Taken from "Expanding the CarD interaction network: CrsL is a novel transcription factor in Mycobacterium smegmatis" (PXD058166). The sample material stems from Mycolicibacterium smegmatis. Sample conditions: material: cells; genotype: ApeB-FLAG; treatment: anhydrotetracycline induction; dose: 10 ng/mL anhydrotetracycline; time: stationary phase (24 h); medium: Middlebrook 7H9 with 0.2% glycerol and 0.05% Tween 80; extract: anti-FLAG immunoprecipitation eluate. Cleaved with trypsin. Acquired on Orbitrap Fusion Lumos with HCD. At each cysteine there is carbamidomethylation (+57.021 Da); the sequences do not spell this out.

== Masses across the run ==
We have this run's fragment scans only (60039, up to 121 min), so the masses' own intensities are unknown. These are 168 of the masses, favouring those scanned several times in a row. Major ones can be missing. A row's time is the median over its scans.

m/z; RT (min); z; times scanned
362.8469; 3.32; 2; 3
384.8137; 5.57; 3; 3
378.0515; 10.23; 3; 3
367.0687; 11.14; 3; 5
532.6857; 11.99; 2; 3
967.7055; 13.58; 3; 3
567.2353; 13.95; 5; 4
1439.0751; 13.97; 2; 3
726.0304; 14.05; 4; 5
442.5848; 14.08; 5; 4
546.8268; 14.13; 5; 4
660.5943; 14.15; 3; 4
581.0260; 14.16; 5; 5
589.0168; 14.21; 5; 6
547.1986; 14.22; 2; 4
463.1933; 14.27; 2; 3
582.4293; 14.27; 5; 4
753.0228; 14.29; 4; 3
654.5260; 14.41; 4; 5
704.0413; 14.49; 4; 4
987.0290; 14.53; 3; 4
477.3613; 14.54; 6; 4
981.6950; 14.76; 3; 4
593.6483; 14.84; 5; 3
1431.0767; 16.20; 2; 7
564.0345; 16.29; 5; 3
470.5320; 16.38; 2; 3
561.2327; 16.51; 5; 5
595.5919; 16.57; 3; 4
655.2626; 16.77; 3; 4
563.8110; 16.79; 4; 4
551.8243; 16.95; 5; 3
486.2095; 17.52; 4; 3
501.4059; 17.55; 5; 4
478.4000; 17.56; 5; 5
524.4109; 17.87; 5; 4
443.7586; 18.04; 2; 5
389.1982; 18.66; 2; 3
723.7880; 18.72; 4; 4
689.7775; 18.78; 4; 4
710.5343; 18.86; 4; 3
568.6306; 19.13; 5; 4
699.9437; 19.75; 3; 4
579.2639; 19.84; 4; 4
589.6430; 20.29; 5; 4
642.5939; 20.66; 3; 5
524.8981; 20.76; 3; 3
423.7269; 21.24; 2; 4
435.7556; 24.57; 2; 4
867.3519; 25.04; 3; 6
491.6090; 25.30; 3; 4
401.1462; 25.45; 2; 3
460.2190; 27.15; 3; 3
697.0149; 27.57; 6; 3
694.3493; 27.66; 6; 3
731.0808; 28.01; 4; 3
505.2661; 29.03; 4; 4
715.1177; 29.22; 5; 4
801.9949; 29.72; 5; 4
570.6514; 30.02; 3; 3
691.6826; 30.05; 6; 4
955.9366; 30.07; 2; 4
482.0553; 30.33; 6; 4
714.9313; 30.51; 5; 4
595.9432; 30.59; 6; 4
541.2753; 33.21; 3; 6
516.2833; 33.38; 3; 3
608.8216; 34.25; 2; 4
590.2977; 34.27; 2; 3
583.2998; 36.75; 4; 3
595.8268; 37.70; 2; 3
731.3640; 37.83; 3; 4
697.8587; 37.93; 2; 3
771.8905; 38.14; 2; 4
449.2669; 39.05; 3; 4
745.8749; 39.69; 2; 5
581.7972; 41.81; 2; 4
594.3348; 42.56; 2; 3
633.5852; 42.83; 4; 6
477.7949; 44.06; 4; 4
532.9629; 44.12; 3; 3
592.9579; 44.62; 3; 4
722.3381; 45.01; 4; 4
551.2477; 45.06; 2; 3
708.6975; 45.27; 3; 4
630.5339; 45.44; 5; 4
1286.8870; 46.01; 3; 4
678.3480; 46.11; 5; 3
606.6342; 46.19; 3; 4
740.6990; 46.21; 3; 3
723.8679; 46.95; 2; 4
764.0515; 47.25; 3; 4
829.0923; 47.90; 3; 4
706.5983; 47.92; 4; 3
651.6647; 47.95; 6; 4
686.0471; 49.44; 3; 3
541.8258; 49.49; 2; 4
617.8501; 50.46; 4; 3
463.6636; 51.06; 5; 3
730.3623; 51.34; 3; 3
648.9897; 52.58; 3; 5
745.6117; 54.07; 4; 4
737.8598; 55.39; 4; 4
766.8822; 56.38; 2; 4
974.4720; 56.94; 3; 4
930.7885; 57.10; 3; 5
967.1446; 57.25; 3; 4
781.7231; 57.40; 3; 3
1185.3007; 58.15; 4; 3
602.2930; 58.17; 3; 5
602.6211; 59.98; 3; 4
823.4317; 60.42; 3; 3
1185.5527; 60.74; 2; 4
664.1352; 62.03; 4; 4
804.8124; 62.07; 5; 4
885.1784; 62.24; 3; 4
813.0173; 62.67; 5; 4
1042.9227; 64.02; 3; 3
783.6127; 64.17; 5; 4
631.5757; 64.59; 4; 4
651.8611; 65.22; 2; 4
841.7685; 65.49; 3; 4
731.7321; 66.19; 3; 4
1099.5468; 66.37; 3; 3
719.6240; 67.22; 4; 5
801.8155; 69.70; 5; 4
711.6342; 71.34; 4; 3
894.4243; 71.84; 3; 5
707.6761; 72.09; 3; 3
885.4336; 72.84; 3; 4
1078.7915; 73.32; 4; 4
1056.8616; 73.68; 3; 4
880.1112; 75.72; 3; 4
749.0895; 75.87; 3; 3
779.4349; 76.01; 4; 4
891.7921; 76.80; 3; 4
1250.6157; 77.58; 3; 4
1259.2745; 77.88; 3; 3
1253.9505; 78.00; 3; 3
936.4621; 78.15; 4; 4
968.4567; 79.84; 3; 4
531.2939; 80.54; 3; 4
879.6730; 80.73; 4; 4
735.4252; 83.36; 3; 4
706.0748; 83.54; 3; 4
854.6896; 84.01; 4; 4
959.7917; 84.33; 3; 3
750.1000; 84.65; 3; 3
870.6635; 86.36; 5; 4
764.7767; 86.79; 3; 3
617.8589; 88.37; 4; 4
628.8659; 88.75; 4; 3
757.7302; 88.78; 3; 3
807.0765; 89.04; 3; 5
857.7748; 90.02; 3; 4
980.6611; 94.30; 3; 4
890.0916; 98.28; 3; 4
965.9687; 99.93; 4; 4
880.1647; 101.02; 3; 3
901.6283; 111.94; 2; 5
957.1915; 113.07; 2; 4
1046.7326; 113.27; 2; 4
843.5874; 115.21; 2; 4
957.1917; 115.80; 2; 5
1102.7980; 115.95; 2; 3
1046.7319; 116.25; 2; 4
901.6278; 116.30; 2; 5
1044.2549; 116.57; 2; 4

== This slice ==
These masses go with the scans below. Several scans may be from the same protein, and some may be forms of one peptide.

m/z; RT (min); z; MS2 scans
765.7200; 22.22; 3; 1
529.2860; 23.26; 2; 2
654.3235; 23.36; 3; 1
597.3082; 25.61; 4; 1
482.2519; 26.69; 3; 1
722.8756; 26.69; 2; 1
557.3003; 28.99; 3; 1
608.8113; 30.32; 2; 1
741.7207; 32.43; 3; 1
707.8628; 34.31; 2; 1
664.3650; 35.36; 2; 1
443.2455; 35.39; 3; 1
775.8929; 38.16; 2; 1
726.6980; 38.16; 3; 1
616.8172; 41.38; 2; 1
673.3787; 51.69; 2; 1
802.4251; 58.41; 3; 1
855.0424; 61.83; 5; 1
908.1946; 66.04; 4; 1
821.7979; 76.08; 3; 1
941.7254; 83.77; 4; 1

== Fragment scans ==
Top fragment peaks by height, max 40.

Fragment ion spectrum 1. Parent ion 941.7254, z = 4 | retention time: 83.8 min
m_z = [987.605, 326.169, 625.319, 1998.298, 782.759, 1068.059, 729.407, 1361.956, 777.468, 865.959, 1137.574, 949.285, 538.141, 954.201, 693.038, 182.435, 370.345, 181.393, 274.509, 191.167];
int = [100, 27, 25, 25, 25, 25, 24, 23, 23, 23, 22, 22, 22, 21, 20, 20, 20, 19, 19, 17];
Peak annotations:
777.468 y7
987.605 y9 +PL
729.407 y13 2+
865.959 y16 2+ +GDT
1068.059 y20 2+
625.319 b6
326.169 int. DPL
Likeliest peptide: ADPLDLQGAGDQGLMFGYAIGDTPELMPLPIALAHR
Reliability: 0.60
Also possible: n/a

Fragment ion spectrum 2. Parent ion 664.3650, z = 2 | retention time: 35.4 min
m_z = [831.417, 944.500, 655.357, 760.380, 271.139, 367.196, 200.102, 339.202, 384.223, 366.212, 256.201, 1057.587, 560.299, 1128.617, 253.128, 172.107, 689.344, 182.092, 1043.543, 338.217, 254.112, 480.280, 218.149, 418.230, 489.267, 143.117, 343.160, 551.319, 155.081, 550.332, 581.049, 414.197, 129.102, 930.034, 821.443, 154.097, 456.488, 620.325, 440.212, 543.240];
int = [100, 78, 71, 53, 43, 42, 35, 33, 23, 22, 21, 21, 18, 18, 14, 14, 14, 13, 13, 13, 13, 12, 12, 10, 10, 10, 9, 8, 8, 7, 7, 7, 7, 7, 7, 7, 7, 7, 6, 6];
Peak annotations:
218.149 y2 +AK
418.230 y4 +AE
489.267 y5 +A
560.299 y6 +A
689.344 y7 +E
760.380 y8 +A
831.417 y9 +A
944.500 y10 +L
1057.587 y11 +I
1128.617 y12 +A
200.102 b2 +QA
271.139 b3 +A
384.223 b4 +I
129.102 y1-H2O
182.092 b2-H2O
253.128 b3-H2O
254.112 b3-NH3
366.212 b4-H2O
367.196 b4-NH3
480.280 b5-NH3
550.332 b6-H2O
551.319 b6-NH3
821.443 b9-H2O
172.107 a2
655.357 parent-H2O 2+
343.160 int. AAEA
Likeliest peptide: QAAILAAEAAAEAK
Reliability: 0.99
Also possible: n/a

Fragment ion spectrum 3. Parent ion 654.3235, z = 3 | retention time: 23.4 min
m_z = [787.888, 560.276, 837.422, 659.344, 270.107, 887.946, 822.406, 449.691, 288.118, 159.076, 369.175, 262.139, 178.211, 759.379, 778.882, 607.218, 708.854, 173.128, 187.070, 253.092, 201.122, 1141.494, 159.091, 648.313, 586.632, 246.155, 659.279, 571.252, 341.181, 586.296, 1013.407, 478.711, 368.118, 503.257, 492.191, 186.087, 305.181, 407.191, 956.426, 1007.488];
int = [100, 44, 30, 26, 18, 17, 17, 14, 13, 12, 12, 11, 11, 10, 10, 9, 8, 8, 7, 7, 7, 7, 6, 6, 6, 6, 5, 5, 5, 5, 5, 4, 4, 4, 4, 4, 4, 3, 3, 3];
Peak annotations:
305.181 y3 +SAK
708.854 y13 2+
759.379 y14 2+ +T
787.888 y15 2+ +G
837.422 y16 2+ +V
887.946 y17 2+ +T
187.070 b2 +DA
288.118 b3 +T
201.122 y2-NH3
778.882 y15-H2O 2+
270.107 b3-H2O
369.175 b4-H2O
159.076 a2
648.313 parent-H2O 3+
Likeliest peptide: DATVGTAEAERDAQIQSAK
Reliability: 0.90
Also possible: n/a

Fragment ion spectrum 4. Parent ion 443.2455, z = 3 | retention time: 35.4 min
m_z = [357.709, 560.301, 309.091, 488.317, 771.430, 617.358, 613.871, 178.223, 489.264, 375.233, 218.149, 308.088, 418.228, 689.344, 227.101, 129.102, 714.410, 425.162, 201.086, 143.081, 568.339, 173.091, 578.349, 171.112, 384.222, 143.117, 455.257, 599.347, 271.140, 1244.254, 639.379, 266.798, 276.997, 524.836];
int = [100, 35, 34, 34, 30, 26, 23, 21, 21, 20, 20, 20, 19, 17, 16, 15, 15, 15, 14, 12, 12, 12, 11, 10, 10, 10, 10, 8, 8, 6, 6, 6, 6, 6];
The same neutral mass as scan 2, at another charge and at about the same time. Recurring here: that scan's b3, b4, y2, y4, y5, y6 and y7.
Peak annotations:
218.149 y2 +AK
418.228 y4 +AE
489.264 y5 +A
560.301 y6 +A
689.344 y7 +E
271.140 b3 +QAA
384.222 b4 +I
568.339 b6 +LA
639.379 b7 +A
129.102 y1-H2O
Likeliest peptide: QAAILAAEAAAEAK
Reliability: 0.99
Also possible: n/a
Likely interfering peptide: LGPELSLR [z=2] - b2 171.112, y3 375.233, y4 488.317, y5 617.358, y6 714.410, y7 771.430

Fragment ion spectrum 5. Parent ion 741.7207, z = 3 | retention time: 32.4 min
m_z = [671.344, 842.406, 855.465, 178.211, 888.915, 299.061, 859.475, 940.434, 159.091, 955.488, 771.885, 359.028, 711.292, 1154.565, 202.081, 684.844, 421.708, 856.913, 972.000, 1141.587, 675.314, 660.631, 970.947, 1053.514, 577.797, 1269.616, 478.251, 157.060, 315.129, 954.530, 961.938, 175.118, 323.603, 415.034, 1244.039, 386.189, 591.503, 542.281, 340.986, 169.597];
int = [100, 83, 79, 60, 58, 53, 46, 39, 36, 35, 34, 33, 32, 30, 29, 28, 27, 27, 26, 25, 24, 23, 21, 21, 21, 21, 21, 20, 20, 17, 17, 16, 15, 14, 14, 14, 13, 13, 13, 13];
Peak annotations:
175.118 y1 +R
671.344 y6
855.465 y8 +IA
954.530 y9 +V
386.189 b7 2+
842.406 b8 +A
421.708 b8 2+
955.488 b9 +L
478.251 b9 2+
542.281 b10 2+ +Q
577.797 b11 2+ +A
1269.616 b12 +D
684.844 b13 2+ +V
315.129 int. QAD
Likeliest peptide: RSEQAQAALQADVIAPAEAQR
Reliability: 0.90
Also possible: n/a

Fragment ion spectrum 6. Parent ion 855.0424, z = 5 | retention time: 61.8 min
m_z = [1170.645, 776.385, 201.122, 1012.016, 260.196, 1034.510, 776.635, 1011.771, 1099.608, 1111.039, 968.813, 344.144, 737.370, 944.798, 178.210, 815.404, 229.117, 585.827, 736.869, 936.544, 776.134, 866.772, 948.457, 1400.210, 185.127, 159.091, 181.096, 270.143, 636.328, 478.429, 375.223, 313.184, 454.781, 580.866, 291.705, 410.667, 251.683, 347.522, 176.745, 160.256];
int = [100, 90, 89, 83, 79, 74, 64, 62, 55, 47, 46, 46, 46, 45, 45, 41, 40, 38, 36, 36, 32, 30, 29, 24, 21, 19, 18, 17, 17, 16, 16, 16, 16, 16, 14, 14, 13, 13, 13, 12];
Peak annotations:
260.196 y2 +LK
375.223 y3 +D
736.869 y12 2+
866.772 y22 3+
944.798 y24 3+ +AY
1034.510 y27 3+ +PTA
229.117 b2 +DL
344.144 b3 +D
936.544 b8
1099.608 b9 +Y
1170.645 b10 +A
585.827 b10 2+
1400.210 b25 2+
201.122 a2
270.143 int. APT
159.091 imm. W
737.370 y12 2+ iso1
Likeliest peptide: DLDLLRPIYAPTAAYGHFGRTDIELPWEQTNKVDDLK
Reliability: 0.90
Also possible: n/a

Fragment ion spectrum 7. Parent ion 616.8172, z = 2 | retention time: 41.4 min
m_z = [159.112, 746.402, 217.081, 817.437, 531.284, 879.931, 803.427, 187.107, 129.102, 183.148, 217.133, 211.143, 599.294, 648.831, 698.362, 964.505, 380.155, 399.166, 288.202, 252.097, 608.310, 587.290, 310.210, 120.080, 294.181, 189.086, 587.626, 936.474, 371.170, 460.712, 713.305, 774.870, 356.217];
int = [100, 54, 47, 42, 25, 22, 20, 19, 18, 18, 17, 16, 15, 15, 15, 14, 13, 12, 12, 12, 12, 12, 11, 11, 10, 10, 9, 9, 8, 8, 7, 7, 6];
Peak annotations:
288.202 y2 +LR
746.402 y6
817.437 y7 +A
964.505 y8 +F
531.284 y9 2+ +P
252.097 b3-NH3
399.166 b4-NH3
356.217 int. IEL
120.080 imm. F
Likeliest peptide: NGPFASEIELR
Reliability: 0.99
Also possible: n/a

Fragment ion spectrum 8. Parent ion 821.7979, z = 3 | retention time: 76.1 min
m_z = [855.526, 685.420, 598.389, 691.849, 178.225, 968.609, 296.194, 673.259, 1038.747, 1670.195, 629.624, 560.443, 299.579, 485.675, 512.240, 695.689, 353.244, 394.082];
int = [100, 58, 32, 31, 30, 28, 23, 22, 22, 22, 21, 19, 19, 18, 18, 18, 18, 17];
Peak annotations:
598.389 y6
685.420 y7 +S
855.526 y9 +GI
968.609 y10 +L
296.194 b3-H2O
Likeliest peptide: LSIIGGAGDAQDAVGGLLGISPLAVAK
Reliability: 0.60
Also possible: n/a

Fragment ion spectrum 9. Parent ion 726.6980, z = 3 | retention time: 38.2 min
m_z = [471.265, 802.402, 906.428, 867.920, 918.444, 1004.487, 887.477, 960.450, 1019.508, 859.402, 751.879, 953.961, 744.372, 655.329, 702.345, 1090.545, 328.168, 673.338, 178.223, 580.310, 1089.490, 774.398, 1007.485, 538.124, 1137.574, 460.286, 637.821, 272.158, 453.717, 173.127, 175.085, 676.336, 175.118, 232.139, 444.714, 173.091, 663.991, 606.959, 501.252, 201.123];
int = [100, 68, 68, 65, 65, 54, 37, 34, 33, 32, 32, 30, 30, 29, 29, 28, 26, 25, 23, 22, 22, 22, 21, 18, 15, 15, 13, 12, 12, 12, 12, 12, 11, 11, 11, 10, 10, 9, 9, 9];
Peak annotations:
175.118 y1 +R
460.286 y4 +TLA
580.310 y10 2+
637.821 y11 2+ +D
702.345 y12 2+ +E
751.879 y13 2+ +V
867.920 y15 2+ +MT
918.444 y16 2+ +T
953.961 y17 2+ +A
1004.487 y18 2+ +T
272.158 b3 +GIT
676.336 b7
859.402 y15-NH3 2+
173.091 int. TA
173.127 int. TV-CO
201.123 int. TV
Likeliest peptide: GITATMTVEDLNSNRDTLAR
Reliability: 0.99
Also possible: n/a

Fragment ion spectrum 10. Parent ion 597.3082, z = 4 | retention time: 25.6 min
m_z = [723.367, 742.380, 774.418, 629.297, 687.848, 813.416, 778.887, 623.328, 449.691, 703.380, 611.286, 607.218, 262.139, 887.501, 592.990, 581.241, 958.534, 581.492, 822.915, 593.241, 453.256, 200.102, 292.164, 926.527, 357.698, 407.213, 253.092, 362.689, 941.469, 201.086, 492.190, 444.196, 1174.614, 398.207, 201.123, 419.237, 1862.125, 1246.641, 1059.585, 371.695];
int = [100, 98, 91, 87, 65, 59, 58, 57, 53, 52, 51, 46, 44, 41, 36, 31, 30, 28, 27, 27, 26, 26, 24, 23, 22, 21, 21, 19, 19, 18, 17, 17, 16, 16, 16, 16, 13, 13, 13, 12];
Peak annotations:
703.380 y6
774.418 y7 +A
887.501 y8 +I
958.534 y9 +A
1059.585 y10 +T
1174.614 y11 +D
623.328 y12 2+ +A
687.848 y13 2+ +E
723.367 y14 2+ +A
822.915 y16 2+ +AQ
629.297 b6
742.380 b7 +I
371.695 b7 2+
813.416 b8 +A
407.213 b8 2+
941.469 b9 +Q
778.887 y15-NH3 2+
611.286 b6-H2O
362.689 b7-H2O 2+
398.207 b8-H2O 2+
200.102 int. AQ
201.086 int. AE
201.123 int. SI
Likeliest peptide: ARQEGSIAQAEADTAIASANQKR
Reliability: 0.99
Also possible: n/a

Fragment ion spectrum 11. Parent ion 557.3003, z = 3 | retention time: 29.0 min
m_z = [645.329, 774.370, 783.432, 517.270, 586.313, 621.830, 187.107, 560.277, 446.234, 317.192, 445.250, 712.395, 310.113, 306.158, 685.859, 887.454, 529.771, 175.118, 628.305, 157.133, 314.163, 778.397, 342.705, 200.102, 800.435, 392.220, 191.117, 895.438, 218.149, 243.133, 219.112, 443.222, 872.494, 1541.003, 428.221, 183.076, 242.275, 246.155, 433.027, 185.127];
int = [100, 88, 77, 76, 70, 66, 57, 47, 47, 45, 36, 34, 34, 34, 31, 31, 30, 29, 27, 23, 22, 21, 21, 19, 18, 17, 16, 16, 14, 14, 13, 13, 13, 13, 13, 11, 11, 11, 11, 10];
Peak annotations:
175.118 y1 +R
246.155 y2 +A
317.192 y3 +A
446.234 y4 +E
517.270 y5 +A
645.329 y6 +Q
774.370 y7 +E
887.454 y8 +I
200.102 b2 +AQ
443.222 b4 +KD
712.395 b7 +VGI
783.432 b8 +A
392.220 b8 2+
428.221 y4-H2O
628.305 y6-NH3
314.163 y6-H2O 2+
183.076 b2-NH3
157.133 int. IA-CO
185.127 int. IA
243.133 int. IE
Likeliest peptide: AQKDVGIAIEQAEAAR
Reliability: 0.99
Also possible: n/a

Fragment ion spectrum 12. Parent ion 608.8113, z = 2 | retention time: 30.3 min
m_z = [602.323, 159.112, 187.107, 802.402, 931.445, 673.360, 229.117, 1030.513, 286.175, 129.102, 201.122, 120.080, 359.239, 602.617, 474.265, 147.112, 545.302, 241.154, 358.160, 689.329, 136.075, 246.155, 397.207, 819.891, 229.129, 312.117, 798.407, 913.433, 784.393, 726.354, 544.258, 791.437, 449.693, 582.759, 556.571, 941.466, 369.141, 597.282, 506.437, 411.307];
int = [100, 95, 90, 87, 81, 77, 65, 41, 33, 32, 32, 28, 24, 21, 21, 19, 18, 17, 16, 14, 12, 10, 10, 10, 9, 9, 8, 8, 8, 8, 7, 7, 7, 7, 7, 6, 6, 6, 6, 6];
Peak annotations:
246.155 y2 +AR
359.239 y3 +L
474.265 y4 +D
545.302 y5 +A
602.323 y6 +G
673.360 y7 +A
802.402 y8 +E
931.445 y9 +E
1030.513 y10 +V
187.107 b2 +SV
286.175 b3 +V
544.258 b5 +EE
229.129 y2-NH3
784.393 y8-H2O
913.433 y9-H2O
397.207 b4-H2O
597.282 b6-H2O
159.112 a2
201.122 int. VE-CO
229.117 int. VE
358.160 int. VEE
Likeliest peptide: SVVEEAGADLAR
Reliability: 0.99
Also possible: n/a

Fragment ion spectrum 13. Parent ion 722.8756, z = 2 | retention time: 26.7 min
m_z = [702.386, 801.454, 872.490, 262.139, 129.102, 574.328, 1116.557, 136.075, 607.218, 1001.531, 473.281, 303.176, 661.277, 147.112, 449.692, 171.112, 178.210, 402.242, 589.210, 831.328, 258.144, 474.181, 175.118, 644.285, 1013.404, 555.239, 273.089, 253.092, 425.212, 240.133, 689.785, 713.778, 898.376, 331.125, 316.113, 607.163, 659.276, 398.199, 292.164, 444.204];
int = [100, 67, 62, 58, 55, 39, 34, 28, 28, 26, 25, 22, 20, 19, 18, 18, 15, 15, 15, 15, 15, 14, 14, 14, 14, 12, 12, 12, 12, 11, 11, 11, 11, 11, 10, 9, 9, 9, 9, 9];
Peak annotations:
175.118 y1 +R
303.176 y2 +Q
402.242 y3 +V
473.281 y4 +A
574.328 y5 +T
702.386 y6 +Q
801.454 y7 +V
872.490 y8 +A
1001.531 y9 +E
1116.557 y10 +D
171.112 b2 +IG
258.144 b3 +S
444.204 b5 +AD
644.285 b7 +EA
240.133 b3-H2O
555.239 b6-H2O
316.113 int. ADE
331.125 int. GSAD
Likeliest peptide: IGSADEAVQTAVQR
Reliability: 0.99
Also possible: n/a

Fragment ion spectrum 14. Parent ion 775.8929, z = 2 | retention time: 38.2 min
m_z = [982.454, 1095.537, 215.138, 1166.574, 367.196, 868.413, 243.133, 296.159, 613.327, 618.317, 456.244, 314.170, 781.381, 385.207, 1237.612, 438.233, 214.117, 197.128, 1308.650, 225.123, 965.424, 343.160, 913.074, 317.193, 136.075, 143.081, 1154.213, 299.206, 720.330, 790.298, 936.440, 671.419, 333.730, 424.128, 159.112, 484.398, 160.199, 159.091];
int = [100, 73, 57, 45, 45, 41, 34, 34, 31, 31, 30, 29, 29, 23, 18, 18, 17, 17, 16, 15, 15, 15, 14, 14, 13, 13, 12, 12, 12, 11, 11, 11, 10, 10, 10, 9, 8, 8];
Peak annotations:
317.193 y3 +AAR
618.317 y6 +TAE
781.381 y7 +Y
868.413 y8 +S
982.454 y9 +N
1095.537 y10 +L
1166.574 y11 +A
1237.612 y12 +A
1308.650 y13 +A
243.133 b2 +EI
314.170 b3 +A
385.207 b4 +A
456.244 b5 +A
965.424 y9-NH3
225.123 b2-H2O
296.159 b3-H2O
367.196 b4-H2O
438.233 b5-H2O
215.138 a2
143.081 int. AA
214.117 int. AAA
343.160 int. AEAA
136.075 imm. Y
Likeliest peptide: EIAAALNSYTAEAAR
Reliability: 0.99
Also possible: n/a

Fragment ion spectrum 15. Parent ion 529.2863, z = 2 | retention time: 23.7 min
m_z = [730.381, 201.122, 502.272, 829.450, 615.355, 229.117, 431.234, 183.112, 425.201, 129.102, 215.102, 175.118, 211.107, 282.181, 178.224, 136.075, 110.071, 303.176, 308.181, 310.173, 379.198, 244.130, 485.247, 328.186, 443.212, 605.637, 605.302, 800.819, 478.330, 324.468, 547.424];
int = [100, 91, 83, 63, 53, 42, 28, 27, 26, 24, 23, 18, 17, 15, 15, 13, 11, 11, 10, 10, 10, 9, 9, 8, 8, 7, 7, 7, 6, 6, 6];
Peak annotations:
175.118 y1 +R
303.176 y2 +Q
431.234 y3 +Q
502.272 y4 +A
615.355 y5 +L
308.181 y5 2+
730.381 y6 +D
829.450 y7 +V
229.117 b2 +EV
328.186 b3 +V
443.212 b4 +D
485.247 y4-NH3
211.107 b2-H2O
310.173 b3-H2O
425.201 b4-H2O
201.122 a2
215.102 int. VD
Likeliest peptide: EVVDLAQQR
Reliability: 0.99
Also possible: n/a

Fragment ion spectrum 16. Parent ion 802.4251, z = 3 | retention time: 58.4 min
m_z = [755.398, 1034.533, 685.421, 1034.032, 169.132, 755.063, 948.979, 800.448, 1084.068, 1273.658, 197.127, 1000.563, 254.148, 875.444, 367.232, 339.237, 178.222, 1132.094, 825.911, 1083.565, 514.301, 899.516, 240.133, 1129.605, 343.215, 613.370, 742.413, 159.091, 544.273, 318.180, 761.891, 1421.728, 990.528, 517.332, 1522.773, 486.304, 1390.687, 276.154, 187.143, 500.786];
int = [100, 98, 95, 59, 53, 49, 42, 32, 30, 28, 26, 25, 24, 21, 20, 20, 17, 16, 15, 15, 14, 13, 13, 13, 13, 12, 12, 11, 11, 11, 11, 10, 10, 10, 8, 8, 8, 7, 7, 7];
Peak annotations:
276.154 y2 +EK
517.332 y4 +KI
685.421 y6 +PA
343.215 y6 2+
800.448 y7 +D
899.516 y8 +V
1000.563 y9 +T
500.786 y9 2+
1129.605 y10 +E
1273.658 y12 +GS
825.911 y15 2+ +ETF
875.444 y16 2+ +V
948.979 y17 2+ +F
1034.032 y19 2+ +GL
1083.565 y20 2+ +V
1132.094 y21 2+ +P
755.063 y21 3+
240.133 b3 +AAP
169.132 int. PV-CO
197.127 int. PV
254.148 int. PVG
318.180 int. GLF
367.232 int. PVGL
514.301 int. PVGLF
613.370 int. PVGLFV
755.398 y21 3+ iso1
1034.533 y19 2+ iso1
1084.068 y20 2+ iso1
Likeliest peptide: AAPVGLFVETFGSETVDPAKIEK
Reliability: 0.99
Also possible: n/a

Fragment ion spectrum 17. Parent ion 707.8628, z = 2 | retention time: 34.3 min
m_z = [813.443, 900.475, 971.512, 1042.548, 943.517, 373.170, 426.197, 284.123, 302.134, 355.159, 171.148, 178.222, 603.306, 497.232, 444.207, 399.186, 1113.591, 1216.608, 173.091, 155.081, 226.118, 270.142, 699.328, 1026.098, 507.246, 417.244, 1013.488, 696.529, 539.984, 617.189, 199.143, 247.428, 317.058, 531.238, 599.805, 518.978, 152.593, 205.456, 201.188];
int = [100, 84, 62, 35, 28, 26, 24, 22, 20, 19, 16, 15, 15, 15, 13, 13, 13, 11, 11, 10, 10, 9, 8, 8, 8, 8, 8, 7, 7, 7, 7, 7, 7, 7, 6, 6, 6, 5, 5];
Peak annotations:
417.244 y3 +IER
603.306 y5 +GE
813.443 y7 +PL
900.475 y8 +S
971.512 y9 +A
1042.548 y10 +A
1113.591 y11 +A
173.091 b2 +AT
302.134 b3 +E
373.170 b4 +A
444.207 b5 +A
699.328 b8 +ASP
155.081 b2-H2O
284.123 b3-H2O
355.159 b4-H2O
426.197 b5-H2O
497.232 b6-H2O
Likeliest peptide: ATEAAASPLGEIER
Reliability: 0.99
Also possible: n/a

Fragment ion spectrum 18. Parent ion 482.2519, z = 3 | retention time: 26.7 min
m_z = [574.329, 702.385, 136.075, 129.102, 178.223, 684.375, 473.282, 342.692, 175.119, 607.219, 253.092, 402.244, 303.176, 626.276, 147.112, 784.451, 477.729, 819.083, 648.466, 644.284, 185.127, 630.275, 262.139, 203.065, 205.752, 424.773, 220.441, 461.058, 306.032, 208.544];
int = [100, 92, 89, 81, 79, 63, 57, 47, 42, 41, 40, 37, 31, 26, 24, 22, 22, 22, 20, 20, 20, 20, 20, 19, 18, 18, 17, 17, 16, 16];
The same neutral mass as scan 13, in a different charge state and at about the same time. Shared peaks include scan 13's b7, y1, y2, y3, y4, y5 and y6.
Peak annotations:
175.119 y1 +R
303.176 y2 +Q
402.244 y3 +V
473.282 y4 +A
574.329 y5 +T
702.385 y6 +Q
644.284 b7
684.375 y6-H2O
342.692 y6-H2O 2+
626.276 b7-H2O
Likeliest peptide: IGSADEAVQTAVQR
Reliability: 0.99
Also possible: n/a

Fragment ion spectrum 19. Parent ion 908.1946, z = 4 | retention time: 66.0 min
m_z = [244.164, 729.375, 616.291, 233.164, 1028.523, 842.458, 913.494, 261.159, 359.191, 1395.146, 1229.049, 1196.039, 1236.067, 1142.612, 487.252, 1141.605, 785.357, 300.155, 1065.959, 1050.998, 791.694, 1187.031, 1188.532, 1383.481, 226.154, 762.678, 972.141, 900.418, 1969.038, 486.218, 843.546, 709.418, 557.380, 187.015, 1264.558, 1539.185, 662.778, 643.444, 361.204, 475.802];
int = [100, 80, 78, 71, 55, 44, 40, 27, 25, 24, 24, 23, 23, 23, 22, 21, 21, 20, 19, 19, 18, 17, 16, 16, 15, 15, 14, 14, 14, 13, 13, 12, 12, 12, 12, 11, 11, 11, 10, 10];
Peak annotations:
244.164 y2 +PK
359.191 y3 +D
487.252 y4 +Q
616.291 y5 +E
729.375 y6 +L
842.458 y7 +L
913.494 y8 +A
1028.523 y9 +D
1141.605 y10 +L
261.159 b2 +LF
1050.998 b19 2+
226.154 y2-H2O
1187.031 b22-NH3 2+
1236.067 b23-H2O 2+
233.164 a2
300.155 int. DAI
486.218 int. LEQD
1142.612 y10 iso1
Likeliest peptide: LFTSESVTEGHPDKICDAISDSVLDALLEQDPK
Reliability: 0.90
Also possible: n/a

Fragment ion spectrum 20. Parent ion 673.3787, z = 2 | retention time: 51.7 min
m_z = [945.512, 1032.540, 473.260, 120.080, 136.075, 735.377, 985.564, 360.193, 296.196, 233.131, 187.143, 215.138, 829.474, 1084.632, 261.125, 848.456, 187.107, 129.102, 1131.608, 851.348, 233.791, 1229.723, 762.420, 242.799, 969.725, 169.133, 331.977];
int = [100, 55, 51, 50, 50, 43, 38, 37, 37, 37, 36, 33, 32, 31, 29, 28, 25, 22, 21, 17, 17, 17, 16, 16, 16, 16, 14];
Peak annotations:
735.377 y7
848.456 y8 +L
945.512 y9 +P
473.260 y9 2+
1032.540 y10 +S
1131.608 y11 +V
215.138 b2 +IT
985.564 b10
296.196 b3-H2O
187.143 a2
187.107 int. VS
120.080 imm. F
Likeliest peptide: ITVSPLGFVAEGR
Reliability: 0.99
Also possible: n/a

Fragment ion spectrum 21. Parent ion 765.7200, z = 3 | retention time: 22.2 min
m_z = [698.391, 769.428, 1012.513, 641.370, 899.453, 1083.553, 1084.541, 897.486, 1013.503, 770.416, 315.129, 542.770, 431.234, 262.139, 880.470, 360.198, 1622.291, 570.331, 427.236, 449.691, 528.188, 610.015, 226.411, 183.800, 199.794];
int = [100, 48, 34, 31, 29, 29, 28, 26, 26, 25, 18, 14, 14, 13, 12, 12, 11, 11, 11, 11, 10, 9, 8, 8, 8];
Peak annotations:
360.198 y3 +NAR
431.234 y4 +A
641.370 y6 +PL
698.391 y7 +G
769.428 y8 +A
897.486 y9 +Q
1012.513 y10 +D
1083.553 y11 +A
570.331 b5
770.416 b7 +EA
899.453 b8 +E
1013.503 b9 +N
1084.541 b10 +A
542.770 b10 2+
315.129 int. AEN
Likeliest peptide: LRAQTEAENAQADQAGPLANAR
Reliability: 0.99
Also possible: n/a

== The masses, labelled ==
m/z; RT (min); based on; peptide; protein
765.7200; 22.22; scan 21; LRAQTEAENAQADQAGPLANAR; Spfh domain/band 7 family protein, putative (A0QSL1)
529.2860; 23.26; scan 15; EVVDLAQQR; CBS domain protein (A0R0S9)
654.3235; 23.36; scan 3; DATVGTAEAERDAQIQSAK; Spfh domain/band 7 family protein, putative (A0QSL1)
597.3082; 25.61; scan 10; ARQEGSIAQAEADTAIASANQKR; Spfh domain/band 7 family protein, putative (A0QSL1)
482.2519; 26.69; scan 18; IGSADEAVQTAVQR; Spfh domain/band 7 family protein, putative (A0QSL1)
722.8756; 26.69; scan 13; IGSADEAVQTAVQR; Spfh domain/band 7 family protein, putative (A0QSL1)
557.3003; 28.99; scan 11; AQKDVGIAIEQAEAAR; Spfh domain/band 7 family protein, putative (A0QSL1)
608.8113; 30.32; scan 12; SVVEEAGADLAR; Spfh domain/band 7 family protein, putative (A0QSL1)
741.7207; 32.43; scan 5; RSEQAQAALQADVIAPAEAQR; Spfh domain/band 7 family protein, putative (A0QSL1)
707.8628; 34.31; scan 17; ATEAAASPLGEIER; Spfh domain/band 7 family protein, putative (A0QSL1)
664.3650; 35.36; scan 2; QAAILAAEAAAEAK; Spfh domain/band 7 family protein, putative (A0QSL1)
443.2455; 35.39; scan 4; QAAILAAEAAAEAK; Spfh domain/band 7 family protein, putative (A0QSL1)
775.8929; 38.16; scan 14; EIAAALNSYTAEAAR; Spfh domain/band 7 family protein, putative (A0QSL1)
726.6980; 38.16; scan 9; GITATMTVEDLNSNRDTLAR; Spfh domain/band 7 family protein, putative (A0QSL1)
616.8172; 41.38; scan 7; NGPFASEIELR; CBS domain protein (A0R0S9)
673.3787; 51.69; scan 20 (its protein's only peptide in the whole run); ITVSPLGFVAEGR; adhE1 (rests on one peptide)
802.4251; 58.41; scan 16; AAPVGLFVETFGSETVDPAKIEK; metK
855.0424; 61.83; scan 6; DLDLLRPIYAPTAAYGHFGRTDIELPWEQTNKVDDLK; metK
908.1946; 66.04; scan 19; LFTSESVTEGHPDKICDAISDSVLDALLEQDPK; metK
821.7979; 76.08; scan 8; LSIIGGAGDAQDAVGGLLGISPLAVAK (uncertain); Spfh domain/band 7 family protein, putative (A0QSL1), if the peptide is right
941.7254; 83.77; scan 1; ADPLDLQGAGDQGLMFGYAIGDTPELMPLPIALAHR (uncertain); metK, if the peptide is right

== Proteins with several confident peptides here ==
- Scans 2, 3, 4, 5, 9, 10, 11, 12, 13, 14, 17, 18 and 21: 11 peptides of Spfh domain/band 7 family protein, putative (MSMEG_1517, A0QSL1). These scans cover residues 98-111, 134-165, 199-240, 247-284, 295-315, 327-340, 411-425 and 439-452 of its 526 residues. Scan 8 may belong here too.
- Scans 6, 16 and 19: 3 peptides of S-adenosylmethionine synthase (metK, A0QWT3). These scans cover residues 6-38, 322-344 and 360-396 of its 399 residues. Scan 1 may belong here too.
- Scans 7 and 15: 2 peptides of CBS domain protein (MSMEG_4495, A0R0S9). These scans cover residues 159-178 of its 456 residues.